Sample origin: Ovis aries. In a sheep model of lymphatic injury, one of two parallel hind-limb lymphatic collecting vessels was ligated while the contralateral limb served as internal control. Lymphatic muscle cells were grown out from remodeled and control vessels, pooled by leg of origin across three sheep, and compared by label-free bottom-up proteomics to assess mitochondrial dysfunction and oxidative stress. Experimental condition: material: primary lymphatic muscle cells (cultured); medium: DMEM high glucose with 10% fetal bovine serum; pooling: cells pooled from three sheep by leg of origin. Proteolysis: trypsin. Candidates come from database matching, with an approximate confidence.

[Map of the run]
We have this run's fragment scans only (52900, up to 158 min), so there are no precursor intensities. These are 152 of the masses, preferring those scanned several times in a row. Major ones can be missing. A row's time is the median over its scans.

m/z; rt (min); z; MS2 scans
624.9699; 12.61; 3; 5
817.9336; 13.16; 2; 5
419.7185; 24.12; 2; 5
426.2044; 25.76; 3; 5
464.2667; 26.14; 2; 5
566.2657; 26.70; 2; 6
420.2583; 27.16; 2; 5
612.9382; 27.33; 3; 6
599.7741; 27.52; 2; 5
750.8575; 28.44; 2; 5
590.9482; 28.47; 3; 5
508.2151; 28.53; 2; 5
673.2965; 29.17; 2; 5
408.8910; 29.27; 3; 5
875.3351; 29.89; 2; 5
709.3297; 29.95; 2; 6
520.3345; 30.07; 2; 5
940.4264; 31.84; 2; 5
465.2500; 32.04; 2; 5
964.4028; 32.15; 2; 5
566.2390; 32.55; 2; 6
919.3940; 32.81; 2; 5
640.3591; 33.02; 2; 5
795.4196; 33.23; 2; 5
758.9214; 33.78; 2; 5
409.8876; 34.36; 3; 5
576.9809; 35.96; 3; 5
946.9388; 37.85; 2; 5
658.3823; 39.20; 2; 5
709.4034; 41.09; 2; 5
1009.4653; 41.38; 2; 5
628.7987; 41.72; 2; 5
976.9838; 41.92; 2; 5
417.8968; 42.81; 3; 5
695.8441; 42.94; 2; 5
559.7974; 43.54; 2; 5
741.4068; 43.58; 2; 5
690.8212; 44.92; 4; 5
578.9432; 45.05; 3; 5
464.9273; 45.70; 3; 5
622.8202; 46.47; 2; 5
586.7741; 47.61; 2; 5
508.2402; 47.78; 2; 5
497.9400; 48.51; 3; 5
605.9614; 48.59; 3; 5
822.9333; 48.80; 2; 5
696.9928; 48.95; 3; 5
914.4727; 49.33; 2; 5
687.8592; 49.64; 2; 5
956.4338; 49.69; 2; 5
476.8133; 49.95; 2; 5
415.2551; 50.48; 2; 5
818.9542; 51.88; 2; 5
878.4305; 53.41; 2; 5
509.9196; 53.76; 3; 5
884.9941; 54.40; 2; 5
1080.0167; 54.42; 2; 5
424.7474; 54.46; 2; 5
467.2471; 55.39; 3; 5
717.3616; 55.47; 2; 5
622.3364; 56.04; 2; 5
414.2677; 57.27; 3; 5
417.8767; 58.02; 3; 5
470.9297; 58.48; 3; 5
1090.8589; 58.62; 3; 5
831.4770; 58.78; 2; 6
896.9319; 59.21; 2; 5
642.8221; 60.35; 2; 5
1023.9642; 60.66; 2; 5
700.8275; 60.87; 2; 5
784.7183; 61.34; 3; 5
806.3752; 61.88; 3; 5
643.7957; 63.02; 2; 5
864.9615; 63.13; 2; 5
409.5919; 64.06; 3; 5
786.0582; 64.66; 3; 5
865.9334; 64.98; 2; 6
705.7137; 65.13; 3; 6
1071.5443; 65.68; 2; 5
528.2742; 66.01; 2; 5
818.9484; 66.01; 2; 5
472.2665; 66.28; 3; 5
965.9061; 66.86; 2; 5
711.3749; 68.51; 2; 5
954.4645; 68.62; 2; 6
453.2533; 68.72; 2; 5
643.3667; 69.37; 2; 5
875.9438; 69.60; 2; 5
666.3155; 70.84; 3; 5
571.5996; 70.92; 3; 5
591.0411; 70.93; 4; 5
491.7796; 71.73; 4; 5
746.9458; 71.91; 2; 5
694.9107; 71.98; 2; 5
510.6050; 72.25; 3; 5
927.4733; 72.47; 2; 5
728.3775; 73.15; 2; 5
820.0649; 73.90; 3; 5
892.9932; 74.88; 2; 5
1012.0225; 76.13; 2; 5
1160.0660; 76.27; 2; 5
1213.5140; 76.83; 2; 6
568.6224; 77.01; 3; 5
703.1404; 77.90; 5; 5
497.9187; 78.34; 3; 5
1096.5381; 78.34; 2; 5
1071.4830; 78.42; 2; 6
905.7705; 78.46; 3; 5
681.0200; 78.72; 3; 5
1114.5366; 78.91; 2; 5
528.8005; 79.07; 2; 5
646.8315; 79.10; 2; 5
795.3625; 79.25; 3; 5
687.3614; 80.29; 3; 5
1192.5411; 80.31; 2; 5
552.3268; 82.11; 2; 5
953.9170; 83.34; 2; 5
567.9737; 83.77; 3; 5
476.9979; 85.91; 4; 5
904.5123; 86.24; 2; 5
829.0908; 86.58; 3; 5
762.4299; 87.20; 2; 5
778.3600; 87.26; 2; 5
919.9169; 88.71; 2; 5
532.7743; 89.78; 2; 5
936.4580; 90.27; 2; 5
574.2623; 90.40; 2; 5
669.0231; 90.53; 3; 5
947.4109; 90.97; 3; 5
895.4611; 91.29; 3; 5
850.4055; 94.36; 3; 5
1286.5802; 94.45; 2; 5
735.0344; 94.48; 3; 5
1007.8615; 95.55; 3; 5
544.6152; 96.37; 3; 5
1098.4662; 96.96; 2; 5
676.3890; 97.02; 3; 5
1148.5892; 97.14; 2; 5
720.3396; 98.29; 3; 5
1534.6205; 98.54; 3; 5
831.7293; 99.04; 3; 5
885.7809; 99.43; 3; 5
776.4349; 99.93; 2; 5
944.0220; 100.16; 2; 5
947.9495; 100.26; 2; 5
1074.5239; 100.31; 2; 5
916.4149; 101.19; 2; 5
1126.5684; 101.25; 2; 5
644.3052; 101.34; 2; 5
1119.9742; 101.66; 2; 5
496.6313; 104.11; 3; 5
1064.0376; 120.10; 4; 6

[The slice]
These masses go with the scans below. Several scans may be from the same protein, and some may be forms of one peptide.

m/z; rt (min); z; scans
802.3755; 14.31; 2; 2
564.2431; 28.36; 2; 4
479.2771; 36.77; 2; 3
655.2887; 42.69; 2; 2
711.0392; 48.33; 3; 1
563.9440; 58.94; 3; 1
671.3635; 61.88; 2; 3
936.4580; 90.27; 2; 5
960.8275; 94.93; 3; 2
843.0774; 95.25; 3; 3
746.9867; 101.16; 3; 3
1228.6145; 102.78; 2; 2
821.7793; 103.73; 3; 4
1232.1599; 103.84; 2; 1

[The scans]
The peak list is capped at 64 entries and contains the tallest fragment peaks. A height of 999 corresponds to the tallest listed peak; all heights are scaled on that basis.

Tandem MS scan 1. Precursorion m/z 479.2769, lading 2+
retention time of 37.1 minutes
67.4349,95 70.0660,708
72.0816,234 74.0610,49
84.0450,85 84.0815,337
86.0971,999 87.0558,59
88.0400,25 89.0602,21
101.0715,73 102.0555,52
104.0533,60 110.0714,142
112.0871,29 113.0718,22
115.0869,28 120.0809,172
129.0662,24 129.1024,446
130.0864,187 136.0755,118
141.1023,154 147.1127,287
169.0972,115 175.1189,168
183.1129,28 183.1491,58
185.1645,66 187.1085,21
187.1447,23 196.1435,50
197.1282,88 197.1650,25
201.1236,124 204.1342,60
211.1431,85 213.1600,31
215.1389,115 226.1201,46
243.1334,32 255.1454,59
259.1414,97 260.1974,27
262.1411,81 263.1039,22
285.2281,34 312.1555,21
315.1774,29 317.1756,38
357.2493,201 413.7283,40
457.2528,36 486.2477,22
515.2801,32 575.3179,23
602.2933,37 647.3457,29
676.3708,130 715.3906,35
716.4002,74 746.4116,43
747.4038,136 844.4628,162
First choice: LPATSMPLK
Conf.: almost certain
Source protein: DEAD-box helicase 31 (DDX31, A0AC11EKY0)
Fragment ions:
147.1127	y1+
260.1974	y2+
357.2493	y3+
575.3179	y5+
676.3708	y6+
747.4038	y7+
844.4628	y8+
211.1431	b2+
129.1024	y1-H2O+
130.0864	y1-NH3+
413.7283	y8-H2O++
183.1491	a2+
141.1023	internal-PA-CO
169.0972	internal-PA
70.0660	Imm-P
74.0610	Imm-T
84.0815	Imm-K-NH3
86.0971	Imm-L/I
104.0533	Imm-M

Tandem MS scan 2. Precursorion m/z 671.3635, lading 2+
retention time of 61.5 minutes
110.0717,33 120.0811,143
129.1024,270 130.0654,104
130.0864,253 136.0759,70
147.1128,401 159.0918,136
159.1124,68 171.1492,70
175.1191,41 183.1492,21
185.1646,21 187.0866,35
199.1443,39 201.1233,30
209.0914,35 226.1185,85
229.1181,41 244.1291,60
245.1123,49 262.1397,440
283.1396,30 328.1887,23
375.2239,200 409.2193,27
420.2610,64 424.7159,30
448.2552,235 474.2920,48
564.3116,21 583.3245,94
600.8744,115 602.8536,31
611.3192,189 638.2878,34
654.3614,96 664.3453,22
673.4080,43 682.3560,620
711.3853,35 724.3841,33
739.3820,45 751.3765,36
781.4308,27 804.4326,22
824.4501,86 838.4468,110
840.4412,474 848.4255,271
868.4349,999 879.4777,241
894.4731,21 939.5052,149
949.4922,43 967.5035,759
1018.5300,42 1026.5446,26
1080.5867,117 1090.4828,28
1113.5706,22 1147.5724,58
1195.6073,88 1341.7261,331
First choice: EGFLAIQHALDK
Conf.: almost certain
Source protein: ABC transporter domain-containing protein (JEQ12_012407, A0A835ZKT0)
Fragment ions:
147.1128	y1+
262.1397	y2+
375.2239	y3+
583.3245	y5+
711.3853	y6+
824.4501	y7+
448.2552	y8++
967.5035	b9+
1080.5867	b10+
1195.6073	b11+
129.1024	y1-H2O+
130.0864	y1-NH3+
244.1291	y2-H2O+
245.1123	y2-NH3+
949.4922	b9-H2O+
939.5052	a9+
1341.7261	prec+
110.0717	Imm-H
120.0811	Imm-F

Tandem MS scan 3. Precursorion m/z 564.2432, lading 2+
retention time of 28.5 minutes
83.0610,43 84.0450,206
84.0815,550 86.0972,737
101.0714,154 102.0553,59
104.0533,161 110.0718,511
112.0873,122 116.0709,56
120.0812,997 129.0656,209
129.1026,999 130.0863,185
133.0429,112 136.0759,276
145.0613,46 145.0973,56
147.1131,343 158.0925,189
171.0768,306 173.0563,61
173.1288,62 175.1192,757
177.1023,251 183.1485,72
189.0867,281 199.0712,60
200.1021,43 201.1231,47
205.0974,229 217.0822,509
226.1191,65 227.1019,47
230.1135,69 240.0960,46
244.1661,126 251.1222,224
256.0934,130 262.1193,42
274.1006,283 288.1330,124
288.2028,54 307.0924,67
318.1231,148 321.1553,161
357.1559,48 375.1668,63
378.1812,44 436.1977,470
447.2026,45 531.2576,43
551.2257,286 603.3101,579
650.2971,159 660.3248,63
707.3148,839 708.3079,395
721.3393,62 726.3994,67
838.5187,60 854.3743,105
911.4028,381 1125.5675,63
First choice: TDGFGVDTC(+57.02)R
Conf.: almost certain
Source protein: Calpain small subunit 1 (CAPNS1, A0AC11E1T4)
Fragment ions:
175.1192	y1+
436.1977	y3+
551.2257	y4+
650.2971	y5+
707.3148	y6+
854.3743	y7+
911.4028	y8+
217.0822	b2+
274.1006	b3+
158.0925	y1-NH3+
318.1231	y2-NH3+
447.2026	y8-H2O++
199.0712	b2-H2O+
256.0934	b3-H2O+
189.0867	a2+
145.0613	internal-DG-CO
173.0563	internal-DG
177.1023	internal-GF-CO
205.0974	internal-GF
262.1193	internal-GFG
112.0873	Imm-R-NH3
120.0812	Imm-F
133.0429	Imm-C(cam)

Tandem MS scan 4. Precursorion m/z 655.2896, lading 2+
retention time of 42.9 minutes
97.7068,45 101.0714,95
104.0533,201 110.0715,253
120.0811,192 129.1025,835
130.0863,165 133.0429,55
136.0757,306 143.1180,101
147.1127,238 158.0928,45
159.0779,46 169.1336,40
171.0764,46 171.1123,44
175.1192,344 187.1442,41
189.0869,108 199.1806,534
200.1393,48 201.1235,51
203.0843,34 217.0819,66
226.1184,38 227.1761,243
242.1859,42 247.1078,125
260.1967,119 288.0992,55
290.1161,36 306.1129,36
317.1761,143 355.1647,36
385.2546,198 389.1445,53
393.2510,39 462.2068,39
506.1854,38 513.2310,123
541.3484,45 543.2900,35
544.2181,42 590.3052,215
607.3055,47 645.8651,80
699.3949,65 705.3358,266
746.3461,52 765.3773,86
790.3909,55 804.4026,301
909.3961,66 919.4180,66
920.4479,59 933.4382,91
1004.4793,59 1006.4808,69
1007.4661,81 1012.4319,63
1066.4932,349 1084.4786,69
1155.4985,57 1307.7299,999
First choice: TSDPYMDDPIR
Conf.: almost certain
Source protein: Sulfite oxidase (SUOX, A0AC11AZY2)
Fragment ions:
175.1192	y1+
385.2546	y3+
746.3461	y6+
909.3961	y7+
1006.4808	y8+
189.0869	b2+
158.0928	y1-NH3+
171.0764	b2-H2O+
104.0533	Imm-M
136.0757	Imm-Y

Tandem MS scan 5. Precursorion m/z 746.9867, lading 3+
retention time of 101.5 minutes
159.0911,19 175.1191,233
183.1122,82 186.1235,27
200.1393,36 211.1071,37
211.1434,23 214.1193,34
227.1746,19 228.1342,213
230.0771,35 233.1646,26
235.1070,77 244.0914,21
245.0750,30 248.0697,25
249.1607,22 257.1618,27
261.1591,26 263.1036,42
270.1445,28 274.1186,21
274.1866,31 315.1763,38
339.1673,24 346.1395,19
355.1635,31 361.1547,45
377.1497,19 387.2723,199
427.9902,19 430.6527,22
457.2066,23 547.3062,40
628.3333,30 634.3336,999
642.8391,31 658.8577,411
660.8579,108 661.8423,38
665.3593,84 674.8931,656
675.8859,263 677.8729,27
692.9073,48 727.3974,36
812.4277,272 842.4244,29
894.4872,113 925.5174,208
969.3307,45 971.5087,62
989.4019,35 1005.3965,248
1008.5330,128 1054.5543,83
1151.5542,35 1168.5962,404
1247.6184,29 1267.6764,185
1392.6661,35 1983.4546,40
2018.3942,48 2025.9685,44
First choice: YSDEGGNMDFDNFISC(+57.02)LVR
Conf.: highly likely
Source protein: Calpain small subunit 1 (CAPNS1, A0AC11E1T4)
Fragment ions:
175.1191	y1+
274.1866	y2+
387.2723	y3+
547.3062	y4+
634.3336	y5+
894.4872	y7+
1008.5330	y8+
969.3307	b9+
257.1618	y2-NH3+
244.0914	internal-EGG
361.1547	internal-ISC(+57.02)
Probably mixed in: INVNEIFYDLVR/2 at m/z 747.90, with b2+ 228.1342, y5+ 665.3593, y6+ 812.4277, y7+ 925.5174, y8+ 1054.5543, y9+ 1168.5962, y10+ 1267.6764

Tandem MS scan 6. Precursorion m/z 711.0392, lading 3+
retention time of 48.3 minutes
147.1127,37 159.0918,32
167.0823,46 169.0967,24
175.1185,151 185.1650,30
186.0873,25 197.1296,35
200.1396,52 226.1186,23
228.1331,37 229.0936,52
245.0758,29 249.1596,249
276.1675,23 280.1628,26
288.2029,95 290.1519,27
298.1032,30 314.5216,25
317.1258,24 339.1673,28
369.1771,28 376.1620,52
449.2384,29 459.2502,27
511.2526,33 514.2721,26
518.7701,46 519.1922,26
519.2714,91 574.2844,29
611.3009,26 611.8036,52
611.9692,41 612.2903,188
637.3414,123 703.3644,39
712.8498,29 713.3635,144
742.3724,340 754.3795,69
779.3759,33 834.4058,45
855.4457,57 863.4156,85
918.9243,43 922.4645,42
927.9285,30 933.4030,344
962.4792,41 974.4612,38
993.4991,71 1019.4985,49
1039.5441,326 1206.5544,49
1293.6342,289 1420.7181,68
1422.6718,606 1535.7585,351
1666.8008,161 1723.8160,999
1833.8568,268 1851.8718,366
First choice: DKPQADVPAAVPSLPAGSGPEK
Conf.: highly likely
Source protein: Uncharacterized protein (LOC101117269, A0AC11EQN5)
Fragment ions:
147.1127	y1+
574.2844	y6+
742.3724	y8+
1039.5441	y11+
754.3795	b7+
922.4645	b9+
993.4991	b10+
226.1186	b2-H2O+
369.1771	b7-NH3++
834.4058	b8-NH3+
Probably mixed in: YLQGMLEAGEGGERPGPGGPR/3 at m/z 710.01, with y1+ 175.1185, y7+ 637.3414, b12+ 1206.5544, y14+ 1293.6342, y15+ 1422.6718, y16+ 1535.7585, y17+ 1666.8008, y18+ 1723.8160, y19+ 1851.8718

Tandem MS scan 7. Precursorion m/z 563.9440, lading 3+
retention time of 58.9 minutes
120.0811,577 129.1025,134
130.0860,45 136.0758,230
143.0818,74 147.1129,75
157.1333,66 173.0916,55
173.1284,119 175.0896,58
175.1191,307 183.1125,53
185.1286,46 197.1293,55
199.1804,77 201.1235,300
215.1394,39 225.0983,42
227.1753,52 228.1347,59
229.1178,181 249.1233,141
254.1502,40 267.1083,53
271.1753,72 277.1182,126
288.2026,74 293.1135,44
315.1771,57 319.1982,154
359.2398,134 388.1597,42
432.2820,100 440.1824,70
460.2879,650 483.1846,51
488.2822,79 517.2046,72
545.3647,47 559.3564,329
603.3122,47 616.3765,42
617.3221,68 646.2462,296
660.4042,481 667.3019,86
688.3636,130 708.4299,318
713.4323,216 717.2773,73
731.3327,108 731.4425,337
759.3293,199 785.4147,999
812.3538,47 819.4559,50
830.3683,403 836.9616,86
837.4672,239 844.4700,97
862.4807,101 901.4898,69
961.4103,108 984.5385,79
First choice: YSP(+15.99)EEIAMATVTALR plus a sodium ion in place of a proton (+21.982 Da), site not determined
Conf.: about even
Competing matches: YSPEEIAM(+15.99)ATVTALR, carrying a sodium ion in place of a proton (+21.982 Da) at an undetermined site [less likely]
The site of the modification is ambiguous.
Source protein: a variant or close relative of Fructose-bisphosphate aldolase (JEQ12_012484, A0A835ZJZ2)
Fragment ions, assuming the first:
175.1191	y1+
288.2026	y2+
359.2398	y3+
460.2879	y4+
559.3564	y5+
660.4042	y6+
731.4425	y7+
862.4807	y8+
271.1753	y2-NH3+
713.4323	y7-H2O+
844.4700	y8-H2O+
136.0758	Imm-Y

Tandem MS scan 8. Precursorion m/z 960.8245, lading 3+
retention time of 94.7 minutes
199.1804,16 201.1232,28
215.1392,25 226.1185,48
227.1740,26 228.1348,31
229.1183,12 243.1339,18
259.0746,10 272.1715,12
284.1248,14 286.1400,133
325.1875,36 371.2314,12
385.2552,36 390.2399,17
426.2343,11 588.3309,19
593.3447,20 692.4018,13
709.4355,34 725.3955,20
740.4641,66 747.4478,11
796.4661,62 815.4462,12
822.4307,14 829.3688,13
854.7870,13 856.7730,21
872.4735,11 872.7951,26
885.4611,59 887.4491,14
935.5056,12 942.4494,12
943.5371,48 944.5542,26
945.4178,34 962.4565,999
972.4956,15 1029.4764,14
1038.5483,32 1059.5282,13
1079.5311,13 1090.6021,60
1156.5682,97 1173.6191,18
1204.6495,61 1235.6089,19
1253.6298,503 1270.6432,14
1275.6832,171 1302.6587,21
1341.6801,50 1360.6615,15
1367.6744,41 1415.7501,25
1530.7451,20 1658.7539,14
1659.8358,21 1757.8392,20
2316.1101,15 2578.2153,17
First choice: GLDLPQVTWIVQYNPPSSPAEYIHR
Conf.: highly likely
Source protein: DEAD-box helicase 31 (DDX31, A0AC11EKY0)
Fragment ions:
588.3309	y4+
885.4611	y7+
972.4956	y8+
1059.5282	y9+
1156.5682	y10+
1253.6298	y11+
1367.6744	y12+
1530.7451	y13+
1757.8392	y15+
1079.5311	y18++
286.1400	b3+
1235.6089	y11-H2O+
325.1875	internal-PQV
426.2343	internal-PQVT
725.3955	internal-PQVTWI

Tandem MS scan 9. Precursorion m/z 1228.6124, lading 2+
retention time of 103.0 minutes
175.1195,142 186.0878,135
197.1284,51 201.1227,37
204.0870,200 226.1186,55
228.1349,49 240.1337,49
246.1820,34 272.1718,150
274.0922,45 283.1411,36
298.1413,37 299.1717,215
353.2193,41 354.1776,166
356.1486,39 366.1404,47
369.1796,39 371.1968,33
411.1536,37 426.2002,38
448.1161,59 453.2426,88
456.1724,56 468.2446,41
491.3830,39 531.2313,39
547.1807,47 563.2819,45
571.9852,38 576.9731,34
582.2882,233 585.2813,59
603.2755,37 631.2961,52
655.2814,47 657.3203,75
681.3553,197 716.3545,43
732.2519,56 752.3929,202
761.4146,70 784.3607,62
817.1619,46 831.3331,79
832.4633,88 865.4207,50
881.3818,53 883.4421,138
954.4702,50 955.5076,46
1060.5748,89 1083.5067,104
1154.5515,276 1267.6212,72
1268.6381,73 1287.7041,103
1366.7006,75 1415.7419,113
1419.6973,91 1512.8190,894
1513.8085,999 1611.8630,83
First choice: NAIDDGC(+57.02)VVPGAGAVEVAMAEALVK
Conf.: highly likely
Source protein: Inactive C-alpha-formylglycine-generating enzyme 2 (JEQ12_012566, A0A835ZQ62)
Fragment ions:
246.1820	y2+
761.4146	y7+
832.4633	y8+
1060.5748	y10+
1287.7041	y13+
1512.8190	y16+
1611.8630	y17+
186.0878	b2+
299.1717	b3+
955.5076	y20-H2O++
226.1186	internal-PGA
228.1349	internal-GAV
283.1411	internal-PGAG
353.2193	internal-VVPG
354.1776	internal-PGAGA
448.1161	internal-DDGC(+57.02)

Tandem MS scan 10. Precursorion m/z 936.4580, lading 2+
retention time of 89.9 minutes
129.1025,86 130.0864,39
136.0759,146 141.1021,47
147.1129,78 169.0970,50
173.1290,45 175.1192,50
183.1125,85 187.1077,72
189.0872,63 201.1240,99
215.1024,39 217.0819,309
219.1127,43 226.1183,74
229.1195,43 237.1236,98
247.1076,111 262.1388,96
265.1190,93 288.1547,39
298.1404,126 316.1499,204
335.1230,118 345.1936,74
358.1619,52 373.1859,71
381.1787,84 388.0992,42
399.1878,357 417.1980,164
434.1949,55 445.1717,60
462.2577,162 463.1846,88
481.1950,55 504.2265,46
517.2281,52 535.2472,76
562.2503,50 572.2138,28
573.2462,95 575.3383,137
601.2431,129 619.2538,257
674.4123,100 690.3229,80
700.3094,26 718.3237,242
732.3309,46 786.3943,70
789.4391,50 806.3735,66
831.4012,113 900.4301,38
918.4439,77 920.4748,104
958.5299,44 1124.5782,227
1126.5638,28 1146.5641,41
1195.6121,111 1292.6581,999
First choice: TDVTYPAGFMDVISIDK
Conf.: almost certain
Source protein: Uncharacterized protein (LOC101121718, A0AC11CKX7)
Fragment ions:
147.1129	y1+
262.1388	y2+
462.2577	y4+
575.3383	y5+
674.4123	y6+
789.4391	y7+
920.4748	y8+
1124.5782	y10+
1195.6121	y11+
1292.6581	y12+
217.0819	b2+
316.1499	b3+
417.1980	b4+
129.1025	y1-H2O+
130.0864	y1-NH3+
298.1404	b3-H2O+
399.1878	b4-H2O+
562.2503	b5-H2O+
189.0872	a2+
288.1547	a3+
141.1021	internal-PA-CO
169.0970	internal-PA
173.1290	internal-VT-CO
183.1125	internal-VT-H2O
187.1077	internal-DV-CO
201.1240	internal-VT
215.1024	internal-DV
226.1183	internal-PAG
229.1195	internal-ID
237.1236	internal-TY-CO
247.1076	internal-TY-H2O
265.1190	internal-TY
373.1859	internal-PAGF
504.2265	internal-PAGFM
619.2538	internal-PAGFMD
136.0759	Imm-Y

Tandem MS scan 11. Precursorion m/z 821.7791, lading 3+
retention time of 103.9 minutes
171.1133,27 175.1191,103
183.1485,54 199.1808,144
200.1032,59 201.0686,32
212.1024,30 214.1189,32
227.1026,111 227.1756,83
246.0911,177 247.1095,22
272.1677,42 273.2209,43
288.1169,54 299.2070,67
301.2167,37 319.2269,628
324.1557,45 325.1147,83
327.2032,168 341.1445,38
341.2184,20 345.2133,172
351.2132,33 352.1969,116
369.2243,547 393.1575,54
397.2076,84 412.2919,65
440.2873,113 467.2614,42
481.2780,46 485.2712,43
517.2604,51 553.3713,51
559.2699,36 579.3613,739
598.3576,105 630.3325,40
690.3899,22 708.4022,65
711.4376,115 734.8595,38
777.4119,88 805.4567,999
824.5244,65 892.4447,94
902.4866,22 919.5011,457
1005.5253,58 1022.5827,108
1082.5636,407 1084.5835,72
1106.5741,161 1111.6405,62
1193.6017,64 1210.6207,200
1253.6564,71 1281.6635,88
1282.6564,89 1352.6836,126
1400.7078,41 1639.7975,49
First choice: ILGGVISAISEAAAQYNPEPLPPR
Conf.: almost certain
Source protein: Calpain small subunit 1 (CAPNS1, A0AC11E1T4)
Fragment ions:
175.1191	y1+
369.2243	y3+
579.3613	y5+
708.4022	y6+
805.4567	y7+
919.5011	y8+
1082.5636	y9+
1210.6207	y10+
1281.6635	y11+
1639.7975	y15+
227.1756	b2+
341.2184	b4+
440.2873	b5+
553.3713	b6+
711.4376	b8+
824.5244	b9+
1111.6405	b12+
351.2132	y3-H2O+
352.1969	y3-NH3+
690.3899	y6-H2O+
1193.6017	y10-NH3+
1022.5827	b11-H2O+
199.1808	a2+
412.2919	a5+
171.1133	internal-LG
200.1032	internal-AQ
212.1024	internal-NP
214.1189	internal-GGV
227.1026	internal-PE
288.1169	internal-SEA
324.1557	internal-PEP
327.2032	internal-LGGV
341.1445	internal-NPE
1282.6564	y11+ isotope

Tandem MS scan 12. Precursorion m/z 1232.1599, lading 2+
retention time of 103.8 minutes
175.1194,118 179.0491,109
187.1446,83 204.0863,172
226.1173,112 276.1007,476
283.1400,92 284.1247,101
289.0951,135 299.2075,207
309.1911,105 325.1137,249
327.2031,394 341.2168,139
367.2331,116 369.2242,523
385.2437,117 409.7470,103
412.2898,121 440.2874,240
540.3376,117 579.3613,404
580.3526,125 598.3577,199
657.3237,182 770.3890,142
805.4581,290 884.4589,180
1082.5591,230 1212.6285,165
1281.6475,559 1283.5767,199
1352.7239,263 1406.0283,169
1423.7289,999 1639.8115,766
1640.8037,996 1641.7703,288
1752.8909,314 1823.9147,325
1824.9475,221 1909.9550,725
Same neutral mass as scan 11, in a different charge state and at about the same time. Shared peaks include that scan's b5+, y1+, y3+, y5+, y7+, y9+, y11+ and y15+.
First choice: ILGGVISAISEAAAQYNPEPLPPR
Conf.: almost certain
Source protein: Calpain small subunit 1 (CAPNS1, A0AC11E1T4)
Fragment ions:
175.1194	y1+
369.2242	y3+
579.3613	y5+
805.4581	y7+
1082.5591	y9+
1281.6475	y11+
1423.7289	y13+
1639.8115	y15+
1752.8909	y16+
1823.9147	y17+
341.2168	b4+
440.2874	b5+
412.2898	a5+
327.2031	internal-LGGV
385.2437	internal-ISAI
1640.8037	y15+ isotope

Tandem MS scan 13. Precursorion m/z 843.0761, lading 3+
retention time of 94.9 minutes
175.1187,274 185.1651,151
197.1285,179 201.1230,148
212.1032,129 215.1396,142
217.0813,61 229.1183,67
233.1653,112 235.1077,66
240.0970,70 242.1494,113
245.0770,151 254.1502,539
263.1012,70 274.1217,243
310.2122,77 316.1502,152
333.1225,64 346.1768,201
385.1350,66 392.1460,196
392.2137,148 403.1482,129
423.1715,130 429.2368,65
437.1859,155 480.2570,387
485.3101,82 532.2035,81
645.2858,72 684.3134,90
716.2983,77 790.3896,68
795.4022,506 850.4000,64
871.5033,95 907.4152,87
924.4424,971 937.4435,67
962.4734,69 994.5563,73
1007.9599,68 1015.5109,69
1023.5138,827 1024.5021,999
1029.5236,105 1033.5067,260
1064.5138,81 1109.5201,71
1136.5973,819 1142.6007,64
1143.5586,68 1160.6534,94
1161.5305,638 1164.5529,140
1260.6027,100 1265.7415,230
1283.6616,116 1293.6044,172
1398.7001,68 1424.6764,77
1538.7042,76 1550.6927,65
First choice: ATVLQTVFEDYVHSSEETVSSAK
Conf.: highly likely
Source protein: DEAD-box helicase 31 (DDX31, A0AC11EKY0)
Fragment ions:
392.2137	y4+
850.4000	y8+
937.4435	y9+
1161.5305	y11+
1260.6027	y12+
1538.7042	y14+
1007.9599	y18++
201.1230	y2-NH3+
254.1502	b3-H2O+

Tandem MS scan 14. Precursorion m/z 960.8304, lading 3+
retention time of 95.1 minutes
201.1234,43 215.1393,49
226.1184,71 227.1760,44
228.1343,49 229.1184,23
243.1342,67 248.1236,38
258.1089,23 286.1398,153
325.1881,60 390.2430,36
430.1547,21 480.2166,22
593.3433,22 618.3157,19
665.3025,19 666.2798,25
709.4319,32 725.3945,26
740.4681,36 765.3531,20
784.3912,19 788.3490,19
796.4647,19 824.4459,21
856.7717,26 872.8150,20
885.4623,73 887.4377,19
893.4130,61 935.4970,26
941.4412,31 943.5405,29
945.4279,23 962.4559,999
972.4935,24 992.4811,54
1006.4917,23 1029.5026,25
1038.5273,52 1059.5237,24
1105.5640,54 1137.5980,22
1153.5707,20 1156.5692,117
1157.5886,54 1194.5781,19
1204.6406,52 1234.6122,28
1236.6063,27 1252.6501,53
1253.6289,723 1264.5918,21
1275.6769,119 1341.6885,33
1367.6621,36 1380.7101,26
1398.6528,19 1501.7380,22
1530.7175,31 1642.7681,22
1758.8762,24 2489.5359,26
Same precursor as scan 8 and at about the same time. Recurring here: that scan's b3+, y7+, y8+, y9+, y10+, y11+, y12+ and y13+.
First choice: GLDLPQVTWIVQYNPPSSPAEYIHR
Conf.: highly likely
Source protein: DEAD-box helicase 31 (DDX31, A0AC11EKY0)
Fragment ions:
885.4623	y7+
972.4935	y8+
1059.5237	y9+
1156.5692	y10+
1253.6289	y11+
1367.6621	y12+
1530.7175	y13+
286.1398	b3+
824.4459	b8+
1236.6063	y11-NH3+
618.3157	y11-H2O++
325.1881	internal-PQV
725.3945	internal-PQVTWI

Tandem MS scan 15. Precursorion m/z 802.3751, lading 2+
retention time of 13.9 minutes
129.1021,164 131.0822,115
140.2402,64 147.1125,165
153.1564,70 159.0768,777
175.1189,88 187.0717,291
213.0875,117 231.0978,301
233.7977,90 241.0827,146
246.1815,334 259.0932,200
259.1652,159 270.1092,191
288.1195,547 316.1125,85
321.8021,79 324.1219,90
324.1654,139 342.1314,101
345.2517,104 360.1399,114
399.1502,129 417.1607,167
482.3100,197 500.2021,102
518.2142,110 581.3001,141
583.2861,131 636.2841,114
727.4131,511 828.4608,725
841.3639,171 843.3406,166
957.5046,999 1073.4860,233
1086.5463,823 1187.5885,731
First choice: TGEETEETSASHVVK
Conf.: almost certain
Source protein: Uncharacterized protein (LOC101117269, A0AC11EQN5)
Fragment ions:
147.1125	y1+
246.1815	y2+
345.2517	y3+
482.3100	y4+
727.4131	y7+
828.4608	y8+
957.5046	y9+
1086.5463	y10+
1187.5885	y11+
159.0768	b2+
288.1195	b3+
417.1607	b4+
518.2142	b5+
129.1021	y1-H2O+
270.1092	b3-H2O+
399.1502	b4-H2O+
500.2021	b5-H2O+
131.0822	a2+
187.0717	internal-GE
213.0875	internal-ET-H2O
231.0978	internal-ET
241.0827	internal-EE-H2O
259.0932	internal-EE
316.1125	internal-GEE
324.1654	internal-SHV
342.1314	internal-EET-H2O
360.1399	internal-EET

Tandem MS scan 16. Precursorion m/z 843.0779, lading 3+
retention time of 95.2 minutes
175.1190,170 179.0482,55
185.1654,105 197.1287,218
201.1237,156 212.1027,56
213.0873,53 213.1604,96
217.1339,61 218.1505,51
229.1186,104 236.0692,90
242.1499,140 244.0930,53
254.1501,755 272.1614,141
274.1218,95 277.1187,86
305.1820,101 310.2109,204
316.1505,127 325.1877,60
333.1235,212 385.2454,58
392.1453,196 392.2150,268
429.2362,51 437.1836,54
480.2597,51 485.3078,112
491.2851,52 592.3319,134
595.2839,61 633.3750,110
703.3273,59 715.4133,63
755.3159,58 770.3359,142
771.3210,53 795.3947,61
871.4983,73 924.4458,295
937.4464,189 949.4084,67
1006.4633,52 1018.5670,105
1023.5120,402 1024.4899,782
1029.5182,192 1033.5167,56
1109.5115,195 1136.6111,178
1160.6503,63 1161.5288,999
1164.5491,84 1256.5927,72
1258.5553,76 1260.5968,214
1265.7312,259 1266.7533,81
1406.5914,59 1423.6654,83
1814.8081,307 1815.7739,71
Same precursor as scan 13 and at about the same time. The peaks in common include that scan's y4+, y9+, y11+ and y12+.
First choice: ATVLQTVFEDYVHSSEETVSSAK
Conf.: almost certain
Source protein: DEAD-box helicase 31 (DDX31, A0AC11EKY0)
Fragment ions:
218.1505	y2+
305.1820	y3+
392.2150	y4+
491.2851	y5+
592.3319	y6+
937.4464	y9+
1024.4899	y10+
1161.5288	y11+
1260.5968	y12+
1423.6654	y13+
1814.8081	y16+
272.1614	b3+
385.2454	b4+
201.1237	y2-NH3+
1006.4633	y10-H2O+
703.3273	y13-H2O++
254.1501	b3-H2O+
185.1654	internal-VL-CO
213.1604	internal-VL
242.1499	internal-LQ
277.1187	internal-FE
392.1453	internal-FED

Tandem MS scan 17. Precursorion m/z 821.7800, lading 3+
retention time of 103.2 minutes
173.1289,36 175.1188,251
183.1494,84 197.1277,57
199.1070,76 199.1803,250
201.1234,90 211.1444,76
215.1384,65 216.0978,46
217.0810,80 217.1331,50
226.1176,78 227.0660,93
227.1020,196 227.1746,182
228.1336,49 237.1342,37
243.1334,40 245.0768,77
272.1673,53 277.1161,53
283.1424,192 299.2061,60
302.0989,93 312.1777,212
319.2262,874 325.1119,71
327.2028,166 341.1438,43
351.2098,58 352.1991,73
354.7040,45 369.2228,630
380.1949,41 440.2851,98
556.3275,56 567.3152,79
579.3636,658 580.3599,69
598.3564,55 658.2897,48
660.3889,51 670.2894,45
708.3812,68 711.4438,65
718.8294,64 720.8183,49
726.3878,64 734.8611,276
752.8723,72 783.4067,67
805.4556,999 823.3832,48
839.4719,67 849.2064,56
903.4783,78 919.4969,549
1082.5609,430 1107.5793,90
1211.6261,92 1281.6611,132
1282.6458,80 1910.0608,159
The same precursor as scan 11. The peaks in common include that scan's b8+, y1+, y3+, y5+, y7+, y8+, y9+ and y11+.
First choice: ILGGVISAISEAAAQYNPEPLPPR
Conf.: almost certain
Source protein: Calpain small subunit 1 (CAPNS1, A0AC11E1T4)
Fragment ions:
175.1188	y1+
272.1673	y2+
369.2228	y3+
579.3636	y5+
354.7040	y6++
805.4556	y7+
919.4969	y8+
1082.5609	y9+
1281.6611	y11+
227.1746	b2+
440.2851	b5+
711.4438	b8+
352.1991	y3-NH3+
199.1803	a2+
173.1289	internal-IS-CO
183.1494	internal-PL-CO
199.1070	internal-PE-CO
201.1234	internal-IS
211.1444	internal-PL
217.0810	internal-SE
227.1020	internal-PE
228.1336	internal-LGG
327.2028	internal-LGGV
341.1438	internal-NPE

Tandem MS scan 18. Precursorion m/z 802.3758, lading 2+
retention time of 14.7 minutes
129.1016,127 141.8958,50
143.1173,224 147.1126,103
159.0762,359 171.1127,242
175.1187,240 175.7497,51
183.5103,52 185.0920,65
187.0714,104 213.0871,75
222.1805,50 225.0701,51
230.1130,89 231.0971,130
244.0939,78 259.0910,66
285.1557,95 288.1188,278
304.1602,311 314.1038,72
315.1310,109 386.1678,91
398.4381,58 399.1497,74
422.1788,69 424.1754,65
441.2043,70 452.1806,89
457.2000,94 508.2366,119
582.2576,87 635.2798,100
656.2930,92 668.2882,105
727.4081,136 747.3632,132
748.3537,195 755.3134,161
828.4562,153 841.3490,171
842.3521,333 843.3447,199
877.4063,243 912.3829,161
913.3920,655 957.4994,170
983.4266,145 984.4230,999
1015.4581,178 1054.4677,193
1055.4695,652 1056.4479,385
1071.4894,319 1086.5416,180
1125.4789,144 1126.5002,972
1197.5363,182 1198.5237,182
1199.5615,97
Same precursor as scan 15. Shared peaks include scan 15's b2+, b3+, y1+, y7+, y8+, y9+ and y10+.
First choice: TGEETEETSASHVVK
Conf.: highly likely
Source protein: Uncharacterized protein (LOC101117269, A0AC11EQN5)
Fragment ions:
147.1126	y1+
727.4081	y7+
828.4562	y8+
957.4994	y9+
1086.5416	y10+
159.0762	b2+
288.1188	b3+
129.1016	y1-H2O+
399.1497	b4-H2O+

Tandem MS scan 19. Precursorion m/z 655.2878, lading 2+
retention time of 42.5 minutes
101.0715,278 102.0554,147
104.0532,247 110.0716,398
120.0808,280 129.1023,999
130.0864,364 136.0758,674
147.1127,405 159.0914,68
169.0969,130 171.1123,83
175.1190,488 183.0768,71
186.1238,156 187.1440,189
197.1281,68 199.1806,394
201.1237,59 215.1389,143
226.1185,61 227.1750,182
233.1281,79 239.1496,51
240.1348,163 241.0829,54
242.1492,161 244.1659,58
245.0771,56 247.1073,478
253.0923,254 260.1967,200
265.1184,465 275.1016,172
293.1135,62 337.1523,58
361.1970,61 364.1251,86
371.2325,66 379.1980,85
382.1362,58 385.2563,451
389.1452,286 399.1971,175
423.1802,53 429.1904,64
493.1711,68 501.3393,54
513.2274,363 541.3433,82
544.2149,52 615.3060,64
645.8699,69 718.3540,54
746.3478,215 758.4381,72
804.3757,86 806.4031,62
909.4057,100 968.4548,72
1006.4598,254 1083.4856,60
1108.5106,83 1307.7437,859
The same precursor as scan 4 and at about the same time. Recurring here: scan 4's y1+, y3+, y6+, y7+ and y8+.
First choice: TSDPYMDDPIR
Conf.: almost certain
Source protein: Sulfite oxidase (SUOX, A0AC11AZY2)
Fragment ions:
175.1190	y1+
385.2563	y3+
615.3060	y5+
746.3478	y6+
909.4057	y7+
1006.4598	y8+
104.0532	Imm-M
136.0758	Imm-Y

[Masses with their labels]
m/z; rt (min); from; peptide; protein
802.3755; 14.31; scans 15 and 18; TGEETEETSASHVVK; Uncharacterized protein (A0AC11EQN5)
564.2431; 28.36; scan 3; TDGFGVDTC(+57.02)R; CAPNS1
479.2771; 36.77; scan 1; LPATSMPLK; DDX31
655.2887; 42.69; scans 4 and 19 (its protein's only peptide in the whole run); TSDPYMDDPIR; SUOX (rests on one peptide)
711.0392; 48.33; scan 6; DKPQADVPAAVPSLPAGSGPEK; Uncharacterized protein (A0AC11EQN5)
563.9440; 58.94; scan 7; YSP(+15.99)EEIAMATVTALR and a sodium ion in place of a proton (+21.982 Da), position not fixed by the fragments (site uncertain); a variant or close relative of Fructose-bisphosphate aldolase (A0A835ZJZ2)
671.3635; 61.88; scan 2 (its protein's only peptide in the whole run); EGFLAIQHALDK; ABC transporter domain-containing protein (A0A835ZKT0) (rests on one peptide)
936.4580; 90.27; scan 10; TDVTYPAGFMDVISIDK; Uncharacterized protein (A0AC11CKX7)
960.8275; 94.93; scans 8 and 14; GLDLPQVTWIVQYNPPSSPAEYIHR; DDX31
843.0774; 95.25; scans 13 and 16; ATVLQTVFEDYVHSSEETVSSAK; DDX31
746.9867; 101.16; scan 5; YSDEGGNMDFDNFISC(+57.02)LVR; CAPNS1
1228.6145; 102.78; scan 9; NAIDDGC(+57.02)VVPGAGAVEVAMAEALVK; Inactive C-alpha-formylglycine-generating enzyme 2 (A0A835ZQ62)
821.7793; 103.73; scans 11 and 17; ILGGVISAISEAAAQYNPEPLPPR; CAPNS1
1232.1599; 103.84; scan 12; ILGGVISAISEAAAQYNPEPLPPR; CAPNS1

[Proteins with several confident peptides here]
- Scans 1, 8, 13, 14 and 16: 3 peptides of DEAD-box helicase 31 (DDX31, A0AC11EKY0). These scans cover residues 448-456, 493-517 and 592-614 of its 747 residues.
- Scans 3, 5, 11, 12 and 17: 3 peptides of Calpain small subunit 1 (CAPNS1, A0AC11E1T4). These scans cover residues 128-151, 203-212 and 284-302 of its 335 residues.
- Scans 6, 15 and 18: 2 peptides of Uncharacterized protein (LOC101117269, A0AC11EQN5). These scans cover residues 133-147 and 574-595 of its 606 residues.